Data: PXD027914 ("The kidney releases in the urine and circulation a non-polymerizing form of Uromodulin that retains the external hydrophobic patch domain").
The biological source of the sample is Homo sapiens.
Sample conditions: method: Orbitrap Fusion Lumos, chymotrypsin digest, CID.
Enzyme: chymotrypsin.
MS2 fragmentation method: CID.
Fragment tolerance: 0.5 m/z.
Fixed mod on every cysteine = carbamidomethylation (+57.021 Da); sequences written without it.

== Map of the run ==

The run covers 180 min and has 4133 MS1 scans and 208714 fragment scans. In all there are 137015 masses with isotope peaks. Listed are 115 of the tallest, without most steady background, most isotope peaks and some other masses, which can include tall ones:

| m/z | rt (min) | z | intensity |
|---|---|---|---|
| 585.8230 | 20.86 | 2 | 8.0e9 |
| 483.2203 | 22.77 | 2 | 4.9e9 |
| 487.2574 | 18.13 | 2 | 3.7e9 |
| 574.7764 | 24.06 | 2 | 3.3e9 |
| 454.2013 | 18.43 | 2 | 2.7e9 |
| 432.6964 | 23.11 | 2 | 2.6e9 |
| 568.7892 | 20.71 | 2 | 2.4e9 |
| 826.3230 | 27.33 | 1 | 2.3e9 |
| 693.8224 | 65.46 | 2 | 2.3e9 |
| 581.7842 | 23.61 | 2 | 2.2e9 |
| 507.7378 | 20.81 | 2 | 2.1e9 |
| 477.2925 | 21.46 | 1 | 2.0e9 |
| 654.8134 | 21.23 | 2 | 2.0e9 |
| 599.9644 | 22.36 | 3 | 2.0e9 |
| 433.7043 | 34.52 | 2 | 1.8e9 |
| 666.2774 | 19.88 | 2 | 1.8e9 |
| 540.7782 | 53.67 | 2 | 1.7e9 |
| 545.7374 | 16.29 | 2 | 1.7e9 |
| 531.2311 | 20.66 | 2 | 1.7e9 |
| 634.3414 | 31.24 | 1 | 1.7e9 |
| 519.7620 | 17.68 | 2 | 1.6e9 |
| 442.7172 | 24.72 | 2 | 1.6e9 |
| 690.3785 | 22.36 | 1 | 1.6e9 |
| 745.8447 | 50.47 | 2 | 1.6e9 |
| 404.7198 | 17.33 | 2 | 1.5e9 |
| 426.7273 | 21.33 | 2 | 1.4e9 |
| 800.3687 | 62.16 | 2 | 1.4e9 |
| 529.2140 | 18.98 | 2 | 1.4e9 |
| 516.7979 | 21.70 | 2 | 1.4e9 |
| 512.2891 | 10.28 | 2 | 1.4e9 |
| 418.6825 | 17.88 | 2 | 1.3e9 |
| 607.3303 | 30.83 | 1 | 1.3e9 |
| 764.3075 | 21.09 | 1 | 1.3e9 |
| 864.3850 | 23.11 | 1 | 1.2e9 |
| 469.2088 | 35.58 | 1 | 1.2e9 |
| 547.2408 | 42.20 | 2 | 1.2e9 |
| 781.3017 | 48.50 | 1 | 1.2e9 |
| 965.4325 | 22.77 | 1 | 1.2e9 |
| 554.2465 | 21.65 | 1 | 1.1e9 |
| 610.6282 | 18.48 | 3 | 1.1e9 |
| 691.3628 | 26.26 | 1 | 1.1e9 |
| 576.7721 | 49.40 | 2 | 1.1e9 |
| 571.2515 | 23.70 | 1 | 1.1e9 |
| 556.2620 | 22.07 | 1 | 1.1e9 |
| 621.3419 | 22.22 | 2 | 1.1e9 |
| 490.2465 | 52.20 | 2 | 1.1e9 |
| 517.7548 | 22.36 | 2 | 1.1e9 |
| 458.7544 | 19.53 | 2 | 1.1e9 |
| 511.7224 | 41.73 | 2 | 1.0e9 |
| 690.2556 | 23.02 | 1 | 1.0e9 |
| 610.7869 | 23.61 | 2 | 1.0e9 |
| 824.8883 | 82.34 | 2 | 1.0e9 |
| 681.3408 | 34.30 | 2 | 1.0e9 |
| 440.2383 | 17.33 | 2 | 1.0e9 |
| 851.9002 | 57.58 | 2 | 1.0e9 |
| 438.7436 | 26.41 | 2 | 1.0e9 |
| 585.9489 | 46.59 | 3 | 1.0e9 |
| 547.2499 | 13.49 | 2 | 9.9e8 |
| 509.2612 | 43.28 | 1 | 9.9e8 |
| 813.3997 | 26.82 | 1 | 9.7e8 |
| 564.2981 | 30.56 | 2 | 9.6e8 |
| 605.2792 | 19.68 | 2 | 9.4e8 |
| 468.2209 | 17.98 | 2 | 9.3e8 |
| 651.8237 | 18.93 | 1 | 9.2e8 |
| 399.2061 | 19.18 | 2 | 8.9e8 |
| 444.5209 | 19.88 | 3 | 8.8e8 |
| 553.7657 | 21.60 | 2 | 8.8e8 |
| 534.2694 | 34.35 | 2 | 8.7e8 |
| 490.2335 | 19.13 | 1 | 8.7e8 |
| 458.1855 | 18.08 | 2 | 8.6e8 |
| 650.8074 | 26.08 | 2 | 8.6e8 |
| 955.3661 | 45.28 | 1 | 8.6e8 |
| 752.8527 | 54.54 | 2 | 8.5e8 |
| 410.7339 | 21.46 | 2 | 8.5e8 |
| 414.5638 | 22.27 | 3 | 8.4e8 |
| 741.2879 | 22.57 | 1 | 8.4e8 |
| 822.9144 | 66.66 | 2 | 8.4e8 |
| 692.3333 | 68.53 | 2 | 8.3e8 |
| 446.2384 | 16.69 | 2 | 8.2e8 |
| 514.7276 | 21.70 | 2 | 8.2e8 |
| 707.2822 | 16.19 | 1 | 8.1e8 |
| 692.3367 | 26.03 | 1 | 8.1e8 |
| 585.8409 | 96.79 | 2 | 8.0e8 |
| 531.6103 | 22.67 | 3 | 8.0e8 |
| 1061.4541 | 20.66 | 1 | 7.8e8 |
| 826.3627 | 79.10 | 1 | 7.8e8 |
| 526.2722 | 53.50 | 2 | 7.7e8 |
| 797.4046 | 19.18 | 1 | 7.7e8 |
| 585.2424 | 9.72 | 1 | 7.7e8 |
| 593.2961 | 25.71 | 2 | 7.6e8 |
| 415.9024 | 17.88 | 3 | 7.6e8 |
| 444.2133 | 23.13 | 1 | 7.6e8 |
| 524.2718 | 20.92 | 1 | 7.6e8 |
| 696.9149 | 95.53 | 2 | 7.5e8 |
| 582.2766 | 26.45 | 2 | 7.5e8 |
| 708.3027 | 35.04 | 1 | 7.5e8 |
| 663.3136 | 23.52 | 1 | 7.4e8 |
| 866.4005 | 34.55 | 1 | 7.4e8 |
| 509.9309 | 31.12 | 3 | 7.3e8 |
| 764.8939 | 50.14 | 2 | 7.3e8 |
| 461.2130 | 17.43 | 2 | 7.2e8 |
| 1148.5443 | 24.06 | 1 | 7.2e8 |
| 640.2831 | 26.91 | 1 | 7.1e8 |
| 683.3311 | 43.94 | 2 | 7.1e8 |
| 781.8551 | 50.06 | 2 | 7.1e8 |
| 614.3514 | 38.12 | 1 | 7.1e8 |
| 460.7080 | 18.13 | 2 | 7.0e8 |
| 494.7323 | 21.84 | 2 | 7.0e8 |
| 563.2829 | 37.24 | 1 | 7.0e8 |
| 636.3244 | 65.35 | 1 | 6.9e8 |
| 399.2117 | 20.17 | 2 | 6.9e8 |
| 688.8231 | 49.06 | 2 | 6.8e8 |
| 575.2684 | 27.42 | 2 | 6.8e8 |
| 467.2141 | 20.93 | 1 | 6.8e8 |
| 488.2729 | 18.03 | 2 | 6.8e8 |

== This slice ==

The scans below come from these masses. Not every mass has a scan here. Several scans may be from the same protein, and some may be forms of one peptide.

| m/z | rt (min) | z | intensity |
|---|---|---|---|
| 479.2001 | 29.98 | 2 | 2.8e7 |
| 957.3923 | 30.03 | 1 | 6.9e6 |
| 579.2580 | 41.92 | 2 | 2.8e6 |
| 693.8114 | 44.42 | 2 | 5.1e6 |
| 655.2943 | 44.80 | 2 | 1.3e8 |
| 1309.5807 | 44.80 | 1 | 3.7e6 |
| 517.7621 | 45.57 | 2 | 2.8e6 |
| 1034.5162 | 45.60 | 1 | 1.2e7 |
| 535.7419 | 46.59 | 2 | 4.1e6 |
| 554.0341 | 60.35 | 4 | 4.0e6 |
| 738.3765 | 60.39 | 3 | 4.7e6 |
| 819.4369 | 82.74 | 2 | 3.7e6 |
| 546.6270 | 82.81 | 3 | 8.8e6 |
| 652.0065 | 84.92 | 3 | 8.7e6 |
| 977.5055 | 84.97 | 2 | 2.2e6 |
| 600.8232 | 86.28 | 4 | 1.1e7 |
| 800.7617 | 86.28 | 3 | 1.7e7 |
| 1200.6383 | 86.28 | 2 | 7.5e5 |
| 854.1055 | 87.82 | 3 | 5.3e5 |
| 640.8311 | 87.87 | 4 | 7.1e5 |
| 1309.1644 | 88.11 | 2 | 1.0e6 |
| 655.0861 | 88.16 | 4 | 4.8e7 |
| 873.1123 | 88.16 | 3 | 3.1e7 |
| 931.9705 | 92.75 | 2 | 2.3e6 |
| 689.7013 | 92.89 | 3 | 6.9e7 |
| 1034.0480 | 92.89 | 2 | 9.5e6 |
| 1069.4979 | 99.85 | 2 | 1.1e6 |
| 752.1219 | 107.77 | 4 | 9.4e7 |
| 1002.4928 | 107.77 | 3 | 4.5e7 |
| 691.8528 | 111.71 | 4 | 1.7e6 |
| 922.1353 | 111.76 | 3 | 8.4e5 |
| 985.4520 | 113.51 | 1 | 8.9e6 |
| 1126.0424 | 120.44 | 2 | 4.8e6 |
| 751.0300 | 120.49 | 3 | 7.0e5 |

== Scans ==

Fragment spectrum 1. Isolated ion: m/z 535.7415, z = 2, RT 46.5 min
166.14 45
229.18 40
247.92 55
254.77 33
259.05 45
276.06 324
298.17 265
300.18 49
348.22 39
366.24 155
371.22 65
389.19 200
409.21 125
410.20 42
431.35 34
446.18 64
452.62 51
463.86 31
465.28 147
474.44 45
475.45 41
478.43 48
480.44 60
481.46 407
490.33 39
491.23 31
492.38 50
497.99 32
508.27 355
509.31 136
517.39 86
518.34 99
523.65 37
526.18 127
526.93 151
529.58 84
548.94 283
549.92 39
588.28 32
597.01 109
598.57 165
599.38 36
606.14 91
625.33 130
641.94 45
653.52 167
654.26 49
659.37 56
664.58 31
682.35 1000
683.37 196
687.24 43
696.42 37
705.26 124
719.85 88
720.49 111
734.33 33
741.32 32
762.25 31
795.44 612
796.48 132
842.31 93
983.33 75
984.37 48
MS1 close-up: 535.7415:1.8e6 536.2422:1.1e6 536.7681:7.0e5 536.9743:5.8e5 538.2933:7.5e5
Hits:
- DCLGCVHPI | 99%
From: Kininogen-1 (KNG1, P01042)
Peak identities: y6+ = 682.35, y7+ = 795.44, b2+ = 276.06, b3+ = 389.19, y6+ iso1 = 683.37, y3+ = 366.24, p-H2O++ = 526.93, y4+ = 465.28, y7+ iso1 = 796.48, y5+ = 625.33, b6+ = 705.26, b7+ = 842.31, b5+ = 606.14, b3-H2O+ = 371.22, b4+ = 446.18, y8++ = 478.43, b6-H2O+ = 687.24, y2+ = 229.18, y3-H2O+ = 348.22, b5-H2O+ = 588.28

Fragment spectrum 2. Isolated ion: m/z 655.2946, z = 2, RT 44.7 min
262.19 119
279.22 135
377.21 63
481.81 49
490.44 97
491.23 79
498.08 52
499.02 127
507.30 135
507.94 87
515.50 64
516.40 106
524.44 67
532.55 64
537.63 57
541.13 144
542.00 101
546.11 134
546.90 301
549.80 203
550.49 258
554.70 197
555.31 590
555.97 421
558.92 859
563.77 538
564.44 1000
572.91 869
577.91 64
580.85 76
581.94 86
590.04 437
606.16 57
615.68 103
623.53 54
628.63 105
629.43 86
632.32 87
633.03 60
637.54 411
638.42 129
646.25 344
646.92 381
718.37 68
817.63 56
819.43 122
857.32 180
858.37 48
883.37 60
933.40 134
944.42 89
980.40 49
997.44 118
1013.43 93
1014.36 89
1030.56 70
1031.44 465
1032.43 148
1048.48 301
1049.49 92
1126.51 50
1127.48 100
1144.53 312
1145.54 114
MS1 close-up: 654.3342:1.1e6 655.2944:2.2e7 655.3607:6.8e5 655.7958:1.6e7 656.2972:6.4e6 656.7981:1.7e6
Hits:
- FNN(deam)NTQHSSLF | 90%
From: Kininogen-1 (KNG1, P01042)
Peak identities: b10++ or y10-H2O++ = 572.91, b9+ = 1031.44, p-H2O++ = 646.25, b10+ = 1144.53, y9+ = 1048.48, b7+ = 857.32, b9+ iso1 = 1032.43, y2+ = 279.22, y8+ = 933.40, y7+ = 819.43, b2+ = 262.19, b10-NH3+ = 1127.48, b9-H2O+ = 1013.43, y9+ iso1 = 1049.49, b8+ = 944.42, y10++ = 581.94, b4+ = 491.23, y9-H2O+ = 1030.56, y6+ = 718.37, b3+ = 377.21, b10-H2O+ = 1126.51, b7+ iso1 = 858.37

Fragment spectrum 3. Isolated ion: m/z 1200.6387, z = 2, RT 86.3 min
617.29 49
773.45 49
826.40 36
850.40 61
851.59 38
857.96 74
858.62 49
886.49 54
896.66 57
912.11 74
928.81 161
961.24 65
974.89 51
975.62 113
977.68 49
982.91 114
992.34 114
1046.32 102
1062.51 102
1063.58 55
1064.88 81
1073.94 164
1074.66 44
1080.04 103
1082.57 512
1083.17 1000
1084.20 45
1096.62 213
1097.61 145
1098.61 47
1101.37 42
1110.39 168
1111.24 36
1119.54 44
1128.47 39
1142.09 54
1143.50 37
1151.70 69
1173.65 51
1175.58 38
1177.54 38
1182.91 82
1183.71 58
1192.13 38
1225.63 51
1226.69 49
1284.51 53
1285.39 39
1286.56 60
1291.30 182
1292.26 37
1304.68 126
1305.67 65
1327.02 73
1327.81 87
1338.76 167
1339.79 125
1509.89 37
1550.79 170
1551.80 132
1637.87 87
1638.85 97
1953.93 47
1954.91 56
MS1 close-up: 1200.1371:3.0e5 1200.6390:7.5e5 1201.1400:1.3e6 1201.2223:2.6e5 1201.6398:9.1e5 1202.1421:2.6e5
Hits:
- VHPISTQSPDLEPILRHGIQY | 99%
From: Kininogen-1 (KNG1, P01042)
Peak identities: y19++ = 1082.57, y9+ = 1096.62, y13+ = 1550.79, b20++ = 1110.39, y11+ = 1338.76, y9+ iso1 = 1097.61, y13+ iso1 = 1551.80, b12+ = 1304.68, y11+ iso1 = 1339.79, b10+ = 1062.51, b19++ = 1046.32, y14+ iso1 = 1638.85, y14+ = 1637.87, b12+ iso1 = 1305.67, b8+ = 850.40, b12-H2O+ = 1286.56, y17+ iso1 = 1954.91, b10+ iso1 = 1063.58, y7+ = 886.49, y20-H2O++ = 1142.09, y10+ = 1225.63, y17++ = 977.68, y6+ = 773.45, y10+ iso1 = 1226.69, y17+ = 1953.93, b11+ = 1175.58, b8+ iso1 = 851.59

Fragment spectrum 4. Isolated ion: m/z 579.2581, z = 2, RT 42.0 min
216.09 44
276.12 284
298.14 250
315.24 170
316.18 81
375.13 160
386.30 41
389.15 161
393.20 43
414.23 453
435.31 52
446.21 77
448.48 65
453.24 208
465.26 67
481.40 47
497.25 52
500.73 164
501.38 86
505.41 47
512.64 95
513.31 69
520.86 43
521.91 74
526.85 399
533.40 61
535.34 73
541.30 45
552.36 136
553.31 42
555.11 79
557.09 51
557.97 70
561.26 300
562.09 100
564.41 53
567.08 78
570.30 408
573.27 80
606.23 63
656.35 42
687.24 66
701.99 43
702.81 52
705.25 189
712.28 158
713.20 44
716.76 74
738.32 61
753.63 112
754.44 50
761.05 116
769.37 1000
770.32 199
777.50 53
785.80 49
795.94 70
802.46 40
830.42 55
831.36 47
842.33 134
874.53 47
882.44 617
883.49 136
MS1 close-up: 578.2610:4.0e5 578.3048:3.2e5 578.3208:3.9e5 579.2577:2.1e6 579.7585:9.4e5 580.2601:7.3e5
Relative to scan 1, this peptide measures about 87.03 Da heavier. Shared peaks include scan 1's b2+, b3+, b4+, b5+, b6+ and b7+. Moved by the same mass: that scan's y2+ to 316.18 (y3+ here), y3+ to 453.24 (y4+ here), y4+ to 552.36 (y5+ here), y5+ to 712.28 (y6+ here), y6+ to 769.37 (y7+ here).
Hits:
- DCLGCVHPIS | 99%
From: Kininogen-1 (KNG1, P01042)
Peak identities: y7+ = 769.37, y8+ = 882.44, p-H2O++ = 570.30, b9++ = 526.85, b2+ = 276.12, y3-H2O+ = 298.14, y4+ = 453.24, y7+ iso1 = 770.32, b6+ = 705.25, b3+ = 389.15, y6+ = 712.28, y5+ = 552.36, y8+ iso1 = 883.49, b7+ = 842.33, y3+ = 316.18, b4+ = 446.21, b6-H2O+ = 687.24, b5+ = 606.23, y4-H2O+ = 435.31, y6+ iso1 = 713.20, y5+ iso1 = 553.31

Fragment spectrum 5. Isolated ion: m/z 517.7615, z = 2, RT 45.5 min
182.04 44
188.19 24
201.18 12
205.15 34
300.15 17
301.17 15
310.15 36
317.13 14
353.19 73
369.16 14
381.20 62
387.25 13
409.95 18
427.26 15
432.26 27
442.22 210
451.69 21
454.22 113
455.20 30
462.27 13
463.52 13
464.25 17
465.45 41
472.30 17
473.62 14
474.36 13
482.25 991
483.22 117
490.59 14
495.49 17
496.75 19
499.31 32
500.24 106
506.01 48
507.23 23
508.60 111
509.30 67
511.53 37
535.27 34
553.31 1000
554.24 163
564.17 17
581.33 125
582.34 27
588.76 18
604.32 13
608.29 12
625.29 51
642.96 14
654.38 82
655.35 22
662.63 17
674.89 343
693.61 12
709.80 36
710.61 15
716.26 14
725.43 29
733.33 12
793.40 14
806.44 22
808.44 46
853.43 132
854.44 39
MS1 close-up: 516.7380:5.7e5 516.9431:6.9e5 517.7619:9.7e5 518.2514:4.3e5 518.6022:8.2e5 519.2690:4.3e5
Hits:
- AEGPVVTAQY | 99%
From: Kininogen-1 (KNG1, P01042)
Peak identities: b6+ = 553.31, y4+ = 482.25, b6+ iso1 = 554.24, b9+ = 853.43, y5+ = 581.33, y4+ iso1 = 483.22, b5+ = 454.22, p-H2O++ = 508.60, b7+ = 654.38, y3+ = 381.20, y1+ = 182.04, b9+ iso1 = 854.44, y2+ = 310.15, b6-H2O+ = 535.27, b5+ iso1 = 455.20, b8+ = 725.43, y5+ iso1 = 582.34, b7+ iso1 = 655.35

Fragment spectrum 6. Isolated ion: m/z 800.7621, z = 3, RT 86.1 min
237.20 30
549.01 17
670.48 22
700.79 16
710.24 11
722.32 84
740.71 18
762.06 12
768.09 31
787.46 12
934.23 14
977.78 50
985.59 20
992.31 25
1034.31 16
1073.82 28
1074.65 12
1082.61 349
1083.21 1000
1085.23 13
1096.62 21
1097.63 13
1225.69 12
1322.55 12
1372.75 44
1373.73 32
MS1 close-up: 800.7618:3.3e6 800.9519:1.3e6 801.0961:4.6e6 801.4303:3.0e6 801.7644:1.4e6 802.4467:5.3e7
Same neutral mass as scan 3, at another charge and at about the same time. Shared peaks include scan 3's y9+, y10+, y17++ and y19++.
Hits:
- VHPISTQSPDLEPILRHGIQY | 90%
From: Kininogen-1 (KNG1, P01042)
Peak identities: y19++ = 1082.61, y19+++ = 722.32, y17++ = 977.78, y20+++ = 768.09, b2+ = 237.20, y19-H2O++ = 1073.82, y9+ = 1096.62, y9+ iso1 = 1097.63, y10+ = 1225.69

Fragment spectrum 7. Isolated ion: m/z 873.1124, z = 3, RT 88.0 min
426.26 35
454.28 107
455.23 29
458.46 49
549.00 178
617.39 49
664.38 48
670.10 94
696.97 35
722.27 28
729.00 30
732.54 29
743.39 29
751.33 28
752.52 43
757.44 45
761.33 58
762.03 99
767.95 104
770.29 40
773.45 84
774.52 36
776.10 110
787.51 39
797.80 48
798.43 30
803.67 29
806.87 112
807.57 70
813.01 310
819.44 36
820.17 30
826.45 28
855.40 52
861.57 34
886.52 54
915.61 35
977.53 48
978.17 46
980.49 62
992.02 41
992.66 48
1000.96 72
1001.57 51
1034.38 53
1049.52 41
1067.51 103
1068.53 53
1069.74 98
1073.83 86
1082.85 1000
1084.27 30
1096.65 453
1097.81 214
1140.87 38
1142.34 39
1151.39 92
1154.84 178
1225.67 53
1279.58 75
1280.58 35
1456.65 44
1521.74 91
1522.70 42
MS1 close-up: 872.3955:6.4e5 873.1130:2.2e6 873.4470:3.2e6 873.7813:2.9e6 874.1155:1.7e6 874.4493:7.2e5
Relative to scan 6, this peptide measures about 217.05 Da heavier. Recurring here: that scan's y9+, y10+, y17++ and y19++. Shifted by that mass: that scan's b2+ to 454.28 (b4+ here).
Hits:
- GCVHPISTQSPDLEPILRHGIQY | 99%
From: Kininogen-1 (KNG1, P01042)
Peak identities: y19++ = 1082.85, y9+ = 1096.65, b22+++ = 813.01, y9+ iso1 = 1097.81, b21++ = 1154.84, y9++ = 549.00, y13++ = 776.10, b4+ = 454.28, b10+ = 1067.51, b19++ = 1069.74, y11++ = 670.10, y20++ = 1151.39, b14+ = 1521.74, y19-H2O++ = 1073.83, y6+ = 773.45, b12+ = 1279.58, b18++ = 1000.96, b9+ = 980.49, b14++ = 761.33, y7+ = 886.52, b10+ iso1 = 1068.53, y10+ = 1225.67, y5+ = 617.39, y17++ = 977.53, b6+ = 664.38, b14+ iso1 = 1522.70, b10-H2O+ = 1049.52, y6+ iso1 = 774.52, y14++ = 819.44, b13++ = 696.97, a4+ = 426.26, b4+ iso1 = 455.23, b7+ = 751.33

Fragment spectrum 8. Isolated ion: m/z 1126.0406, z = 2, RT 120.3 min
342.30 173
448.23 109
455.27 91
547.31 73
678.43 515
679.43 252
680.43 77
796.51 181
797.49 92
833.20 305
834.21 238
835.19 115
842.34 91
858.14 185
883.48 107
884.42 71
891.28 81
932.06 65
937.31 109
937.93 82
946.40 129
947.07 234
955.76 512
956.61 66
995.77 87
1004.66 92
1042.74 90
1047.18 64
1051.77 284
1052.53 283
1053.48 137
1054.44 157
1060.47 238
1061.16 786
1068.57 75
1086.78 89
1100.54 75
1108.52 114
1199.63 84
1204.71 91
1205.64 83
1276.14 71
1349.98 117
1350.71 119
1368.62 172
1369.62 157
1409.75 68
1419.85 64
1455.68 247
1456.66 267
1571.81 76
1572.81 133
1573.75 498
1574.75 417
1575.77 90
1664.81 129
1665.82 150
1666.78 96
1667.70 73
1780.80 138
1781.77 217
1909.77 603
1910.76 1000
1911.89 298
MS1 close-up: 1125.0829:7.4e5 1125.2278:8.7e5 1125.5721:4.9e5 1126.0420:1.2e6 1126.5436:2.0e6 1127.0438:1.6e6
Compared with scan 1, the neutral mass is about 1180.60 Da heavier. Shared peaks include that scan's b7+. Moved by the same mass, divided by the ion's charge: that scan's y2+ to 1409.75 (y13+ here), y8++ to 1068.57 (y19++ here).
Hits:
- DCLGCVHPISTQSPDLEPIL | 99%
From: Kininogen-1 (KNG1, P01042)
Peak identities: b17+ = 1909.77, b17++ = 955.76, b9+ = 1052.53, b13+ iso1 = 1456.66, b13+ = 1455.68, y7+ = 796.51, y3+ = 342.30, b12+ = 1368.62, b12+ iso1 = 1369.62, b16+ = 1780.80, b9+ iso1 = 1053.48, b12-H2O+ = 1350.71, y8+ = 883.48, y7+ iso1 = 797.49, b7+ = 842.34, y11+ = 1199.63, y19++ = 1068.57, y8+ iso1 = 884.42, y13+ = 1409.75, y17++ = 932.06

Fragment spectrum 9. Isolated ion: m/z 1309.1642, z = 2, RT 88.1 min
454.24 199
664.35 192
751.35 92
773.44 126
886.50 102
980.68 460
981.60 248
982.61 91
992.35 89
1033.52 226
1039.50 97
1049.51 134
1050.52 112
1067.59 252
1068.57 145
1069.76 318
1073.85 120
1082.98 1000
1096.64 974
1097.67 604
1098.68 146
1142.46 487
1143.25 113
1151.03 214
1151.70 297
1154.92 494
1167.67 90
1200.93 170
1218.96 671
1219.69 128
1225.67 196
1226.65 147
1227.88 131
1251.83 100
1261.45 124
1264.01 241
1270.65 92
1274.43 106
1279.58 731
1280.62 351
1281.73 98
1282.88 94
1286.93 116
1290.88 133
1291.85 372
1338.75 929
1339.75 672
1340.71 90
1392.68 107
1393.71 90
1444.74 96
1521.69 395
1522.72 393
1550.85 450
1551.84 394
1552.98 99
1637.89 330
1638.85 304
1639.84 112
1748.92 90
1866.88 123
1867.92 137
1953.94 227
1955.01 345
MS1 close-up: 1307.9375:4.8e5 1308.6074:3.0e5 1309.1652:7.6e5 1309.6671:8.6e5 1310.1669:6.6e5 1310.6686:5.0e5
The same neutral mass as scan 7, in a different charge state and at about the same time. Recurring here: scan 7's b14+, b19++, y6+, y7+, y9+, y10+, y19++ and y20++.
Hits:
- GCVHPISTQSPDLEPILRHGIQY | 99%
From: Kininogen-1 (KNG1, P01042)
Peak identities: y19++ = 1082.98, y9+ = 1096.64, y11+ = 1338.75, b12+ = 1279.58, y11+ iso1 = 1339.75, y9+ iso1 = 1097.67, y13+ = 1550.85, b14+ = 1521.69, y13+ iso1 = 1551.84, b14+ iso1 = 1522.72, b12+ iso1 = 1280.62, y14+ = 1637.89, b19++ = 1069.76, y14+ iso1 = 1638.85, b10+ = 1067.59, y17+ = 1953.94, y20++ = 1151.03, b4+ = 454.24, y10+ = 1225.67, b6+ = 664.35, y21++ = 1200.93, y10+ iso1 = 1226.65, b10+ iso1 = 1068.57, y16+ iso1 = 1867.92, b10-H2O+ = 1049.51, y6+ = 773.44, y16+ = 1866.88, b13+ = 1392.68, y7+ = 886.50, a10+ = 1039.50, b7+ = 751.35, y15-NH3+ = 1748.92, b13+ iso1 = 1393.71

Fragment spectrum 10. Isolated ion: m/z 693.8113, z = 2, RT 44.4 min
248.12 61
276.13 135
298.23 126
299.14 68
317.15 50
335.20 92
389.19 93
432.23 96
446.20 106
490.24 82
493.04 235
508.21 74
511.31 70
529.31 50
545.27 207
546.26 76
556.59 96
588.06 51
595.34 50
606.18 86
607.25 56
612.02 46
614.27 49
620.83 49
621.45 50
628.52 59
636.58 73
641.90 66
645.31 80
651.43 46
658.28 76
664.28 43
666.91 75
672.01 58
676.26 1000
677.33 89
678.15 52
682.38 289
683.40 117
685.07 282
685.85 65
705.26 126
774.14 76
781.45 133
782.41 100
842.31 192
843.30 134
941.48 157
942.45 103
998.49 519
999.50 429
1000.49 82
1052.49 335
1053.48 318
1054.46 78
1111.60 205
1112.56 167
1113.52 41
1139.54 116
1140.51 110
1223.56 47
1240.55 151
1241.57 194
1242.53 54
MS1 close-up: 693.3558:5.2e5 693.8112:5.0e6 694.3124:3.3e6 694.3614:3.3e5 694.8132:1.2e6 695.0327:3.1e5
Compared with scan 4, this peptide measures about 229.11 Da heavier. The peaks in common include scan 4's b2+, b3+, b4+, b5+, b6+ and b7+. Moved by the same mass: scan 4's y3+ to 545.27 (y5+ here), y4+ to 682.38 (y6+ here), y5+ to 781.45 (y7+ here), y6+ to 941.48 (y8+ here), y7+ to 998.49 (y9+ here).
Hits:
- DCLGCVHPISTQ | 99%
From: Kininogen-1 (KNG1, P01042)
Peak identities: y9+ = 998.49, b9+ = 1052.49, y6+ = 682.38, p-H2O++ = 685.07, y5+ = 545.27, y10+ = 1111.60, b7+ = 842.31, y10+ iso1 = 1112.56, y8+ = 941.48, b11+ = 1240.55, b2+ = 276.13, b7+ iso1 = 843.30, y7+ = 781.45, b6+ = 705.26, y6+ iso1 = 683.40, b10+ = 1139.54, b4+ = 446.20, y8+ iso1 = 942.45, y10++ = 556.59, b3+ = 389.19, y3+ = 335.20, b5+ = 606.18, y5+ iso1 = 546.26, y3-H2O+ = 317.15, b11++ = 620.83, b11-NH3+ = 1223.56, y6-H2O+ = 664.28

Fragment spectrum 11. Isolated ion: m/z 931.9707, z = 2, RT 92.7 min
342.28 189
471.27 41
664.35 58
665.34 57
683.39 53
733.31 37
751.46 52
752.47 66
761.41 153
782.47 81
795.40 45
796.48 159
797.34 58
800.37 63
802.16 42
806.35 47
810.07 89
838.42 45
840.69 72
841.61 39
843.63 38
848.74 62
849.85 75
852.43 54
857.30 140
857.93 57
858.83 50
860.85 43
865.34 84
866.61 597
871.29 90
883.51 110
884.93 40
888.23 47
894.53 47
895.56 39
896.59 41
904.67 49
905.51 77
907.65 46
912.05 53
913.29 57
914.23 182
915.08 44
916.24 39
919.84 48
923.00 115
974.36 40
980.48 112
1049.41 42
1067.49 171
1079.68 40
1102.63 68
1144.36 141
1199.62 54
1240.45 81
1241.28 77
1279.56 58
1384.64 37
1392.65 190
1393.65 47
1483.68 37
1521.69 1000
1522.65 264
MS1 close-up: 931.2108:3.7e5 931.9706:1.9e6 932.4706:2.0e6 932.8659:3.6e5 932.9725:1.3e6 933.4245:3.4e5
Relative to scan 8, the neutral mass is about 388.14 Da lighter. The peaks in common include that scan's y3+, y7+, y8+ and y11+. Shifted by that mass: scan 8's b9+ to 664.35 (b6+ here), b12+ to 980.48 (b9+ here), b13+ to 1067.49 (b10+ here), b16+ to 1392.65 (b13+ here), b17+ to 1521.69 (b14+ here).
Hits:
- GCVHPISTQSPDLEPIL | 99%
From: Kininogen-1 (KNG1, P01042)
Peak identities: b14+ = 1521.69, b16++ = 866.61, b14+ iso1 = 1522.65, b13+ = 1392.65, y3+ = 342.28, b10+ = 1067.49, y7+ = 796.48, b14++ = 761.41, p-H2O++ = 923.00, b9+ = 980.48, y8+ = 883.51, b15++ = 810.07, y7+ iso1 = 797.34, b6+ = 664.35, b12+ = 1279.56, b8+ = 852.43, y11+ = 1199.62, b7+ = 751.46, b13+ iso1 = 1393.65, b10-H2O+ = 1049.41, y4+ = 471.27, b7-H2O+ = 733.31

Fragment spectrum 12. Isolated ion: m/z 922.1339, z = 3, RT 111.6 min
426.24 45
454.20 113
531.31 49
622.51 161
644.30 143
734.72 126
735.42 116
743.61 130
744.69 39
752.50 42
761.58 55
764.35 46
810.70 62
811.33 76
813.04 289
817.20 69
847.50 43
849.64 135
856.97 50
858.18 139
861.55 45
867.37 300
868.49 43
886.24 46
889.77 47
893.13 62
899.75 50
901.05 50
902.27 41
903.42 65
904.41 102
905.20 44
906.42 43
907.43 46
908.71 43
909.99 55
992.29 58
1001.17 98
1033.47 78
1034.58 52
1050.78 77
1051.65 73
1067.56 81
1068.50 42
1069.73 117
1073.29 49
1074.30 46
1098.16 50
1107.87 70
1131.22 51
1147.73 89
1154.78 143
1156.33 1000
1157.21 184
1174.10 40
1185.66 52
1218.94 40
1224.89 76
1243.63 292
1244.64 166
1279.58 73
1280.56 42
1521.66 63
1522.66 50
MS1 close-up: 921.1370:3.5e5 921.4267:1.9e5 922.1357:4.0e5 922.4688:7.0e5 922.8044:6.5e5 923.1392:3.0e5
Against scan 7, the neutral mass is about 147.06 Da heavier. Recurring here: that scan's b10+, b12+, b14+, b14++, b18++, b19++, b21++ and b22+++. Moved by the same mass, divided by the ion's charge: scan 7's y5+ to 764.35 (y6+ here), y7+ to 1033.47 (y8+ here), y9+ to 1243.63 (y10+ here), y9++ to 622.51 (y10++ here), y11++ to 743.61 (y12++ here).
Hits:
- GCVHPISTQSPDLEPILRHGIQYF | 99%
From: Kininogen-1 (KNG1, P01042)
Peak identities: y20++ = 1156.33, b23+++ = 867.37, y10+ = 1243.63, b22+++ = 813.04, y10+ iso1 = 1244.64, y10++ = 622.51, b21++ = 1154.78, y14++ = 849.64, y12++ = 743.61, y12-H2O++ or y12-NH3++ = 734.72, b19++ = 1069.73, b4+ = 454.20, b18++ = 1001.17, b10+ = 1067.56, y8+ = 1033.47, y21++ = 1224.89, b12+ = 1279.58, b14+ = 1521.66, y15++ = 893.13, b14++ = 761.58, y8+ iso1 = 1034.58, b20++ = 1098.16, b14+ iso1 = 1522.66, y6+ = 764.35, b12+ iso1 = 1280.56, b10+ iso1 = 1068.50

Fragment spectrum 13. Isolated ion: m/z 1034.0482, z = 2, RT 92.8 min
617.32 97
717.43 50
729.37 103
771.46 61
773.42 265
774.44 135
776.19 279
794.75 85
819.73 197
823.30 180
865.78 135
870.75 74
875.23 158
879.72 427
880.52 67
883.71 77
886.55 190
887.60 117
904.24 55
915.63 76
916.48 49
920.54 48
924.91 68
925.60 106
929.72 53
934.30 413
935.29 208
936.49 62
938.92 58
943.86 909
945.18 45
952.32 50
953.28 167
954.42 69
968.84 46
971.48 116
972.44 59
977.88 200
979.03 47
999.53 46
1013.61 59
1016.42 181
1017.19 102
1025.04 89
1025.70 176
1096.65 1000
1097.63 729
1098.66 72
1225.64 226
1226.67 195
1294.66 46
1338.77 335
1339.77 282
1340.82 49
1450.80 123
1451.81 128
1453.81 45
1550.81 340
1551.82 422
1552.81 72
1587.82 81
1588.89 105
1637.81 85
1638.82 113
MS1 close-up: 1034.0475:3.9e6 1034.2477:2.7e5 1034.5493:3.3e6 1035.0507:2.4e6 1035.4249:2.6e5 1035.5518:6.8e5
Against scan 3, the neutral mass is about 333.18 Da lighter. Shared peaks include scan 3's y6+, y7+, y9+, y10+, y11+, y13+ and y14+. Moved by the same mass, divided by the ion's charge: that scan's b10+ to 729.37 (b7+ here), b12+ to 971.48 (b9+ here), b19++ to 879.72 (b16++ here), b20++ to 943.86 (b17++ here).
Hits:
- ISTQSPDLEPILRHGIQY | 99%
From: Kininogen-1 (KNG1, P01042)
Peak identities: y9+ = 1096.65, b17++ = 943.86, y9+ iso1 = 1097.63, b16++ = 879.72, y16++ = 934.30, y13+ = 1550.81, y11+ = 1338.77, y11+ iso1 = 1339.77, y13++ = 776.19, y6+ = 773.42, y10+ = 1225.64, y14++ = 819.73, y10+ iso1 = 1226.67, y7+ = 886.55, y6+ iso1 = 774.44, b13+ iso1 = 1451.81, b13+ = 1450.80, y7+ iso1 = 887.60, b9+ = 971.48, b7+ = 729.37, y5+ = 617.32, p-H2O++ = 1025.04, y14+ = 1637.81, b14+ = 1587.82, y15++ = 883.71, b9+ iso1 = 972.44, b12+ = 1294.66, y8+ = 999.53, y12+ = 1453.81

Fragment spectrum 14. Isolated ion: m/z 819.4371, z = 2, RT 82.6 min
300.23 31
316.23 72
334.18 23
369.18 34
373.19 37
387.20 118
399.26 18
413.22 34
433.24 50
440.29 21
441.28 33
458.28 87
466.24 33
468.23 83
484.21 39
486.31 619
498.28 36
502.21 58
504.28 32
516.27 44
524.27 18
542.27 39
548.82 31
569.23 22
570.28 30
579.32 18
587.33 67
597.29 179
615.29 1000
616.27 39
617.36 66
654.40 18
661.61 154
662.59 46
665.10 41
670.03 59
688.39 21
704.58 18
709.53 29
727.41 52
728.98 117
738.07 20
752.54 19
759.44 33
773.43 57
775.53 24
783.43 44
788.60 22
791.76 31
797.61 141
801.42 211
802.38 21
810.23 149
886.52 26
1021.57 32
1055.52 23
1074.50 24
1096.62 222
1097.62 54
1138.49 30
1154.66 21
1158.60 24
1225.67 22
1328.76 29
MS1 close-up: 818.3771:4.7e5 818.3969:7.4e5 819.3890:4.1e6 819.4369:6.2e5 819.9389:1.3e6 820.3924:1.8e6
Compared with scan 13, this peptide measures about 429.22 Da lighter. Shared peaks include scan 13's y5+, y6+, y7+, y9+ and y10+. Moved by the same mass, divided by the ion's charge: that scan's b7+ to 300.23 (b3+ here), b9+ to 542.27 (b5+ here), b13+ to 1021.57 (b9+ here), b14+ to 1158.60 (b10+ here), b17++ to 728.98 (b13++ here).
Hits:
- SPDLEPILRHGIQY | 99%
From: Kininogen-1 (KNG1, P01042)
Peak identities: y9+ = 1096.62, p-H2O++ = 810.23, b13++ = 728.98, y5+ = 617.36, y11++ = 670.03, y6+ = 773.43, y9+ iso1 = 1097.62, y12++ = 727.41, b5+ = 542.27, b4+ = 413.22, b9+ = 1021.57, y9++ = 548.82, b3+ = 300.23, b12+ = 1328.76, y7+ = 886.52, b10+ = 1158.60, y10+ = 1225.67, b7+ = 752.54, b5-H2O+ = 524.27

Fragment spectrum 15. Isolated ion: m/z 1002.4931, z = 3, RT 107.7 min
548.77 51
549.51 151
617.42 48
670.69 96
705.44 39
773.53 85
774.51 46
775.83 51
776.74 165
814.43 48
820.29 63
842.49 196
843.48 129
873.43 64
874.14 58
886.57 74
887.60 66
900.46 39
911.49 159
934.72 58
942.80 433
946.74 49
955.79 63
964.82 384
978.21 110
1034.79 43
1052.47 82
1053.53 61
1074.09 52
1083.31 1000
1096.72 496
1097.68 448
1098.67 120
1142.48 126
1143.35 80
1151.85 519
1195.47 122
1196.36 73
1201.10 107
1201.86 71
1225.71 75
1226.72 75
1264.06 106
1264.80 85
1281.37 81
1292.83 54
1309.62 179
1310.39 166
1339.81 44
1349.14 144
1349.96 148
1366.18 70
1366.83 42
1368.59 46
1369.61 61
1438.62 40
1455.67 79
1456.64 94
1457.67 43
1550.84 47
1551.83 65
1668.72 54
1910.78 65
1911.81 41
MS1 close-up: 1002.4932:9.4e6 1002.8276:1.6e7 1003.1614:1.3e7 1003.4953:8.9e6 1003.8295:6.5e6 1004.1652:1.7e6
Relative to scan 7, the neutral mass is about 388.14 Da heavier. The peaks in common include scan 7's y5+, y6+, y7+, y9+ and y10+. Moved by the same mass, divided by the ion's charge: scan 7's b4+ to 842.49 (b7+ here), b6+ to 1052.47 (b9+ here), b9+ to 1368.59 (b12+ here), b10+ to 1455.67 (b13+ here), b14++ to 955.79 (b17++ here).
Hits:
- DCLGCVHPISTQSPDLEPILRHGIQY | 99%
From: Kininogen-1 (KNG1, P01042)
Peak identities: y9+ = 1096.72, b7+ = 842.49, y23++ = 1309.62, a8+ = 911.49, b24++ = 1349.14, b7+ iso1 = 843.48, y20-H2O++ = 1142.48, b21++ = 1195.47, y21++ = 1201.10, b22++ = 1264.06, y6+ = 773.53, b9+ = 1052.47, b13+ = 1455.67, y10+ = 1225.71, y7+ = 886.57, y23+++ = 873.43, b17++ = 955.79, b9+ iso1 = 1053.53, a7+ = 814.43, y5+ = 617.42, y13+ = 1550.84, b12+ = 1368.59, y6+ iso1 = 774.51, b24-H2O++ = 1339.81, b6+ = 705.44

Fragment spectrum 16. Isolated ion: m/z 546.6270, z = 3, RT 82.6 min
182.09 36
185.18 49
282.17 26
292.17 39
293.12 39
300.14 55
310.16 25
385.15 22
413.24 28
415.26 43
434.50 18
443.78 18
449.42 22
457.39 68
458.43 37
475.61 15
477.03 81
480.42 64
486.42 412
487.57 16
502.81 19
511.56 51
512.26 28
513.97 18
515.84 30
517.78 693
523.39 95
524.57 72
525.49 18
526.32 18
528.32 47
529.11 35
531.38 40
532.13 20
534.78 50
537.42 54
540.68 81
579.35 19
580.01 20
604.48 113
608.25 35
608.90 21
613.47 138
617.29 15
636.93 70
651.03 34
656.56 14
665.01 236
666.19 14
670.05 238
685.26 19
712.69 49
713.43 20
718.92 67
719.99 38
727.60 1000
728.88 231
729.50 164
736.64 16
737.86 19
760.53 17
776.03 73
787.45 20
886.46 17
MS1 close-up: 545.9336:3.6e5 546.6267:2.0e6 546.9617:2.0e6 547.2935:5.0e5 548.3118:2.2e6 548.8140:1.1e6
The same neutral mass as scan 14, at another charge and at about the same time. Shared peaks include that scan's b3+, b4+, b13++, y11++ and y12++.
Hits:
- SPDLEPILRHGIQY | 99%
From: Kininogen-1 (KNG1, P01042)
Peak identities: y12++ = 727.60, y13+++ = 517.78, b13+++ = 486.42, y11++ = 670.05, b12++ = 665.01, b13++ = 728.88, y10++ = 613.47, y10-H2O++ = 604.48, y13++ = 776.03, y4+ = 480.42, b3+ = 300.14, b9++ = 511.56, b2+ = 185.18, y2-H2O+ = 292.17, y1+ = 182.09, b4+ = 413.24, b3-H2O+ = 282.17, y2+ = 310.16, b10++ = 580.01

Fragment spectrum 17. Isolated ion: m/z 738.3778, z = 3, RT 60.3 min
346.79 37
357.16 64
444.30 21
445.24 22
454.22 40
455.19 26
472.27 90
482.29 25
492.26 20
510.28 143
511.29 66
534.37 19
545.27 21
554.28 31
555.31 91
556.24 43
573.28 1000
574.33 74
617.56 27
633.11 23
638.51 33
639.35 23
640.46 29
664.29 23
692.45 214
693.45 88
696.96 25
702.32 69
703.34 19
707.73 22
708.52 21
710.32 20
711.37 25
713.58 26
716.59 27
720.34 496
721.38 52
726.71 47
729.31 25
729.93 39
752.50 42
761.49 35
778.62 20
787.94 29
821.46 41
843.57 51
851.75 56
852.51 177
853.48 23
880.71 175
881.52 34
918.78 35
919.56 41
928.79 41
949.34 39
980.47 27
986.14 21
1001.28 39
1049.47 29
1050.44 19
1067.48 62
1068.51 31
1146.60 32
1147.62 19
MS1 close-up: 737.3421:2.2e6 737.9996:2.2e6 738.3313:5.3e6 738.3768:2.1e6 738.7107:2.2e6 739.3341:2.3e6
Relative to scan 11, this peptide measures about 350.18 Da heavier. Shared peaks include scan 11's b6+, b8+, b9+, b10+ and b14++. Shifted by that mass: scan 11's y3+ to 692.45 (y6+ here), y4+ to 821.46 (y7+ here).
Hits:
- GCVHPISTQSPDLEPILRHG | 99%
From: Kininogen-1 (KNG1, P01042)
Peak identities: y6+ = 692.45, b8+ = 852.51, y16++ = 880.71, y15+++ = 555.31, y6+ iso1 = 693.45, b10+ = 1067.48, y7+ = 821.46, b4+ = 454.22, b14++ = 761.49, b10+ iso1 = 1068.51, b12++ = 640.46, b9+ = 980.47, b13++ = 696.96, y4+ = 482.29, b6+ = 664.29, b8+ iso1 = 853.48

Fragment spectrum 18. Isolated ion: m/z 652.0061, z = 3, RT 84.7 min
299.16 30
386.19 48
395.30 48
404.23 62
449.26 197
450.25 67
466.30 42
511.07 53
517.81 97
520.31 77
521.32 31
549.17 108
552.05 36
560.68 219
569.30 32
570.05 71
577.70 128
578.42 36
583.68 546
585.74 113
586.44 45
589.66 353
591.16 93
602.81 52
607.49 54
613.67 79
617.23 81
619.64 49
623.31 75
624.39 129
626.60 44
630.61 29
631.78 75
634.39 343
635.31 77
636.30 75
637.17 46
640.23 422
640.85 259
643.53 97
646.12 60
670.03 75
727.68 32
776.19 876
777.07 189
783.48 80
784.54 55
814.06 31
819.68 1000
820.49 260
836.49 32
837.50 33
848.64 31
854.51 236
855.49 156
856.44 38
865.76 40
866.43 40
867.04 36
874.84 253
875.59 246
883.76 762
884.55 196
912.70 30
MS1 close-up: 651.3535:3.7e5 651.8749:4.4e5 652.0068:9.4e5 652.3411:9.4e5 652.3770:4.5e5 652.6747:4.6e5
Against scan 13, this peptide measures about 113.09 Da lighter. The peaks in common include that scan's y5+, y13++, y14++ and y15++.
Hits:
- STQSPDLEPILRHGIQY | 99%
From: Kininogen-1 (KNG1, P01042)
Peak identities: y14++ = 819.68, y13++ = 776.19, y15++ = 883.76, y15+++ = 589.66, y9++ or b15+++ = 549.17, y13+++ = 517.81, b11++ = 591.16, y5+ = 617.23, b4+ = 404.23, b4-H2O+ = 386.19, b3-H2O+ = 299.16

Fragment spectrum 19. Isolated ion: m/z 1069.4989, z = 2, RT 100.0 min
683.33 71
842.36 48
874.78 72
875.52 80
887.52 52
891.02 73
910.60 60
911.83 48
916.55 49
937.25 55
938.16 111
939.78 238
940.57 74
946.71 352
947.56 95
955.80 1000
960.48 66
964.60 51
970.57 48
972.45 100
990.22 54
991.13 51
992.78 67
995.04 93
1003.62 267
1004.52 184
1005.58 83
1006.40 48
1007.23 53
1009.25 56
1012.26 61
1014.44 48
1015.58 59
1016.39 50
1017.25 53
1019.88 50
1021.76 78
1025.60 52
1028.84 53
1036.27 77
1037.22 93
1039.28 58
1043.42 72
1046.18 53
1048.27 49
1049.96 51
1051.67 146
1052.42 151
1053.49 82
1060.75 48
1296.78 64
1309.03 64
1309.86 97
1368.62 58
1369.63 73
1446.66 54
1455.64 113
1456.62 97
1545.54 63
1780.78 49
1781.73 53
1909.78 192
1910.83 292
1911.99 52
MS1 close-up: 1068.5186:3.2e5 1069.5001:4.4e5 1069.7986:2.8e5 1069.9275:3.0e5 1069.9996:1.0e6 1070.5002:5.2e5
Compared with scan 8, the neutral mass is about 113.08 Da lighter. Recurring here: scan 8's b7+, b9+, b12+, b13+, b16+, b17+ and b17++. Moved by the same mass, divided by the ion's charge: scan 8's y7+ to 683.33 (y6+ here), y13+ to 1296.78 (y12+ here), y17++ to 875.52 (y16++ here).
Hits:
- DCLGCVHPISTQSPDLEPI | 99%
From: Kininogen-1 (KNG1, P01042)
Peak identities: b17++ = 955.80, b17-H2O++ = 946.71, b17+ = 1909.78, b9+ = 1052.42, b13+ = 1455.64, b13+ iso1 = 1456.62, b18-H2O++ = 995.04, b9+ iso1 = 1053.49, y16++ = 875.52, y6+ = 683.33, y12+ = 1296.78, b12+ = 1368.62, b16+ iso1 = 1781.73, b16+ = 1780.78, b7+ = 842.36

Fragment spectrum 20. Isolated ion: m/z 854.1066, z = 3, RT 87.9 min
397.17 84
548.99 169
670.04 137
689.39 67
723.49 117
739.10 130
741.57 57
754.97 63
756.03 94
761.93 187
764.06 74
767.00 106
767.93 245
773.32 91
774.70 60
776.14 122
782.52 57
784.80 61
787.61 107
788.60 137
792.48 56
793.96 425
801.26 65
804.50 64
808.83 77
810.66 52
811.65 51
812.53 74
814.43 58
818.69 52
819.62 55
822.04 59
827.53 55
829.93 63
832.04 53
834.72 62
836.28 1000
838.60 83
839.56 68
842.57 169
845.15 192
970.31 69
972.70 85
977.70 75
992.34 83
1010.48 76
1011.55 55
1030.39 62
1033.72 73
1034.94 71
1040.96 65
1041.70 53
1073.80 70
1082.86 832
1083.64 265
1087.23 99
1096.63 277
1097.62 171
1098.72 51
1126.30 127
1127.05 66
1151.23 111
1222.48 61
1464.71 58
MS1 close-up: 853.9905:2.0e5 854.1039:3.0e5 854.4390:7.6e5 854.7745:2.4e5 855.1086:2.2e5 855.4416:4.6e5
Relative to scan 9, the neutral mass is about 57.02 Da lighter. Recurring here: scan 9's y6+, y9+, y19++ and y20++. Moved by the same mass, divided by the ion's charge: that scan's b4+ to 397.17 (b3+ here), b10+ to 1010.48 (b9+ here), b12+ to 1222.48 (b11+ here), b14+ to 1464.71 (b13+ here), b19++ to 1040.96 (b18++ here).
Hits:
- CVHPISTQSPDLEPILRHGIQY | 99%
From: Kininogen-1 (KNG1, P01042)
Peak identities: y19++ = 1082.86, b21+++ = 793.96, y9+ = 1096.63, y20+++ = 767.93, y9+ iso1 = 1097.62, y9++ = 548.99, y11++ = 670.04, b20++ = 1126.30, y13++ = 776.14, y20++ = 1151.23, y13-H2O++ = 767.00, y6+ = 773.32, b17++ = 972.70, b3+ = 397.17, b9-H2O+ = 992.34, b9+ = 1010.48, y17++ = 977.70, b18++ = 1040.96, b11+ = 1222.48, b13+ = 1464.71, b9+ iso1 = 1011.55, y14++ = 819.62

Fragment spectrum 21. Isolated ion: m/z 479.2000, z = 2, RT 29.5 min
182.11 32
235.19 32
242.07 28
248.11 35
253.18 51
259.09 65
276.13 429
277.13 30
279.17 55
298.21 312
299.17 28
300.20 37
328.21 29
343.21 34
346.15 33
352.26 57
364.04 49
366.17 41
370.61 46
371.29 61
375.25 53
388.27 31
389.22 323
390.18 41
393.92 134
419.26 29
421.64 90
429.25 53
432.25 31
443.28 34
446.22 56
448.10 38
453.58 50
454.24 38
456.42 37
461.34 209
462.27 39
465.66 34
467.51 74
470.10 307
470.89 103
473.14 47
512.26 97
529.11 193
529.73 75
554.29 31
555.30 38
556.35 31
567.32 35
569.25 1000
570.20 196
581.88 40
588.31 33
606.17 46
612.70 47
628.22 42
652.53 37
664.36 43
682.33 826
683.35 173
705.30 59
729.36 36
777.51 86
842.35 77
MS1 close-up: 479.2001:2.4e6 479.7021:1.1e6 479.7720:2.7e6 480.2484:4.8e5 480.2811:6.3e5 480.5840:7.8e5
Against scan 1, the neutral mass is about 113.08 Da lighter. The peaks in common include that scan's b2+, b3+, b4+, b5+ and b6+. Shifted by that mass: that scan's y3+ to 253.18 (y2+ here), y4+ to 352.26 (y3+ here), y5+ to 512.26 (y4+ here), y6+ to 569.25 (y5+ here), y7+ to 682.33 (y6+ here).
Hits:
- DCLGCVHP | 99%
From: Kininogen-1 (KNG1, P01042)
Peak identities: y5+ = 569.25, y6+ = 682.33, b2+ = 276.13, b3+ = 389.22, p-H2O++ = 470.10, y5+ iso1 = 570.20, y6+ iso1 = 683.35, y4+ = 512.26, y7++ or b7++ = 421.64, b6+ = 705.30, y3+ = 352.26, b4+ = 446.22, y2+ = 253.18, b5+ = 606.17, b3+ iso1 = 390.18, a2+ = 248.11, b5-H2O+ = 588.31, y2-H2O+ = 235.19

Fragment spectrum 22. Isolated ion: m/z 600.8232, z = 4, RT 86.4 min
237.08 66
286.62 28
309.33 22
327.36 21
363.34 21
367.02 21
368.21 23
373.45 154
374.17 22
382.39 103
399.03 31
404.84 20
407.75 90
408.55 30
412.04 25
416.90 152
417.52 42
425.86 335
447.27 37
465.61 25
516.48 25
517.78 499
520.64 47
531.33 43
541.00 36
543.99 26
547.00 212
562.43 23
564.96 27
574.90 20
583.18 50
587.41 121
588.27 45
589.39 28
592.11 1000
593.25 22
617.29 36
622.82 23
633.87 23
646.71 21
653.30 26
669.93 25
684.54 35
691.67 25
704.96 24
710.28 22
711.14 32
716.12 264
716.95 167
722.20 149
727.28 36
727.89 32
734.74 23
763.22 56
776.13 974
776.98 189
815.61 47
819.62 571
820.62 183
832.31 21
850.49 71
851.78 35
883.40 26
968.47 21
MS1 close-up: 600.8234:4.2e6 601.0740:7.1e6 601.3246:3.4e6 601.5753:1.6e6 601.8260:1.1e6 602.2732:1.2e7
Compared with scan 20, the neutral mass is about 160.03 Da lighter. Recurring here: that scan's y11++, y13++ and y14++. Moved by the same mass: that scan's b3+ to 237.08 (b2+ here), b9+ to 850.49 (b8+ here).
Hits:
- VHPISTQSPDLEPILRHGIQY | 99%
From: Kininogen-1 (KNG1, P01042)
Peak identities: y13++ = 776.13, y14++ = 819.62, y13+++ = 517.78, b8++ = 425.86, y19-H2O+++ = 716.12, y14+++ = 547.00, b8-H2O++ = 416.90, y19+++ = 722.20, b7++ = 382.39, b8+ = 850.49, b2+ = 237.08, b7+ = 763.22, b4+ = 447.27, y11++ = 669.93

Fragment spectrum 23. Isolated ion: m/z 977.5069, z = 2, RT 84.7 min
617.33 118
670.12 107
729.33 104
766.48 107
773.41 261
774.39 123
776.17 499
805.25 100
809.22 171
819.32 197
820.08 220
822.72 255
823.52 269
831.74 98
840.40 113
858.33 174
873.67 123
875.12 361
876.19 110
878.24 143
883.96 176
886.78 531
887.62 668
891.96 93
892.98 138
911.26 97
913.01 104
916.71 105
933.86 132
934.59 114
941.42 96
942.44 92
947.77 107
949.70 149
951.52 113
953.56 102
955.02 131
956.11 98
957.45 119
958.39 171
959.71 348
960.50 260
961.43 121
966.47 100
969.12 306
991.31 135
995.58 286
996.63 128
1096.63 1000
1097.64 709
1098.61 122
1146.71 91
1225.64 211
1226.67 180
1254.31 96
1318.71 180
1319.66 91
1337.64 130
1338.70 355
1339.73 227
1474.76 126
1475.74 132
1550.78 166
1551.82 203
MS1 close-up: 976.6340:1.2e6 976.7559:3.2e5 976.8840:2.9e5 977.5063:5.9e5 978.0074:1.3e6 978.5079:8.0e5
Relative to scan 13, this peptide measures about 113.08 Da lighter. Recurring here: that scan's y5+, y6+, y9+, y10+, y11+, y13+ and y13++. Moved by the same mass: that scan's b9+ to 858.33 (b8+ here), b13+ to 1337.64 (b12+ here), b14+ to 1474.76 (b13+ here).
Hits:
- STQSPDLEPILRHGIQY | 99%
From: Kininogen-1 (KNG1, P01042)
Peak identities: y9+ = 1096.63, y9+ iso1 = 1097.64, y13++ = 776.17, y11+ = 1338.70, y6+ = 773.41, y11+ iso1 = 1339.73, y10+ = 1225.64, y10+ iso1 = 1226.67, b8+ = 858.33, y13+ = 1550.78, b13+ iso1 = 1475.74, b12+ = 1337.64, b13+ = 1474.76, y6+ iso1 = 774.39, y5+ = 617.33, b8-H2O+ = 840.40, y11++ = 670.12, b7+ = 729.33

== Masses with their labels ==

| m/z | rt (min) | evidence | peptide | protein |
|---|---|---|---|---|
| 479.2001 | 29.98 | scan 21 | DCLGCVHP | KNG1 |
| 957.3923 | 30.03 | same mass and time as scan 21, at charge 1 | DCLGCVHP | KNG1 |
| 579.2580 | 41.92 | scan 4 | DCLGCVHPIS | KNG1 |
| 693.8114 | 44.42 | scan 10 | DCLGCVHPISTQ | KNG1 |
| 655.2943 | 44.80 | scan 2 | FNN(deam)NTQHSSLF | KNG1 |
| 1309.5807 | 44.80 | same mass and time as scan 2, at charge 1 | FNN(deam)NTQHSSLF | KNG1 |
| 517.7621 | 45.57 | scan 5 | AEGPVVTAQY | KNG1 |
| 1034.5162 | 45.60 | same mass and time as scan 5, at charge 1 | AEGPVVTAQY | KNG1 |
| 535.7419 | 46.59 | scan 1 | DCLGCVHPI | KNG1 |
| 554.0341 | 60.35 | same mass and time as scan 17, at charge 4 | GCVHPISTQSPDLEPILRHG | KNG1 |
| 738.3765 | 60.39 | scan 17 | GCVHPISTQSPDLEPILRHG | KNG1 |
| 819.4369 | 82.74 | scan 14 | SPDLEPILRHGIQY | KNG1 |
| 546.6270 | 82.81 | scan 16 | SPDLEPILRHGIQY | KNG1 |
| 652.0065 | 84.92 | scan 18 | STQSPDLEPILRHGIQY | KNG1 |
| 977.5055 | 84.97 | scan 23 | STQSPDLEPILRHGIQY | KNG1 |
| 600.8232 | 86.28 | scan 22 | VHPISTQSPDLEPILRHGIQY | KNG1 |
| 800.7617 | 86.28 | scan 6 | VHPISTQSPDLEPILRHGIQY | KNG1 |
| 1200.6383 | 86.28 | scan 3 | VHPISTQSPDLEPILRHGIQY | KNG1 |
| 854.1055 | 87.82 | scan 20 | CVHPISTQSPDLEPILRHGIQY | KNG1 |
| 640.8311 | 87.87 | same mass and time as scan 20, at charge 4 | CVHPISTQSPDLEPILRHGIQY | KNG1 |
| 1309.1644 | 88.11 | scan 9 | GCVHPISTQSPDLEPILRHGIQY | KNG1 |
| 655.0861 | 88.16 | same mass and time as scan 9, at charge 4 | GCVHPISTQSPDLEPILRHGIQY | KNG1 |
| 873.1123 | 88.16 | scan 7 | GCVHPISTQSPDLEPILRHGIQY | KNG1 |
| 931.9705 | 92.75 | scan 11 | GCVHPISTQSPDLEPIL | KNG1 |
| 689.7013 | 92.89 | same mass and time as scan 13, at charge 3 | ISTQSPDLEPILRHGIQY | KNG1 |
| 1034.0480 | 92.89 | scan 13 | ISTQSPDLEPILRHGIQY | KNG1 |
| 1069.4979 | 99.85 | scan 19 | DCLGCVHPISTQSPDLEPI | KNG1 |
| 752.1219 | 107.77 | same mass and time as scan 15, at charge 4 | DCLGCVHPISTQSPDLEPILRHGIQY | KNG1 |
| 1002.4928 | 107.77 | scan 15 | DCLGCVHPISTQSPDLEPILRHGIQY | KNG1 |
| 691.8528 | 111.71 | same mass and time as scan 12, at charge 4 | GCVHPISTQSPDLEPILRHGIQYF | KNG1 |
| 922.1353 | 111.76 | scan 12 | GCVHPISTQSPDLEPILRHGIQYF | KNG1 |
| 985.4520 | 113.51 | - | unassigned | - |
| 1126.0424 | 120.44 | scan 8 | DCLGCVHPISTQSPDLEPIL | KNG1 |
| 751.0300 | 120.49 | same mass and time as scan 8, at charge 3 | DCLGCVHPISTQSPDLEPIL | KNG1 |

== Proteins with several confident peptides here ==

- Scans 1, 2, 3, 4, 5, 6, 7, 8, 9, 10, 11, 12, 13, 14, 15, 16, 17, 18, 19, 20, 21, 22 and 23: 18 peptides of Kininogen-1 (KNG1, P01042). These scans cover residues 131-177 of its 644 residues.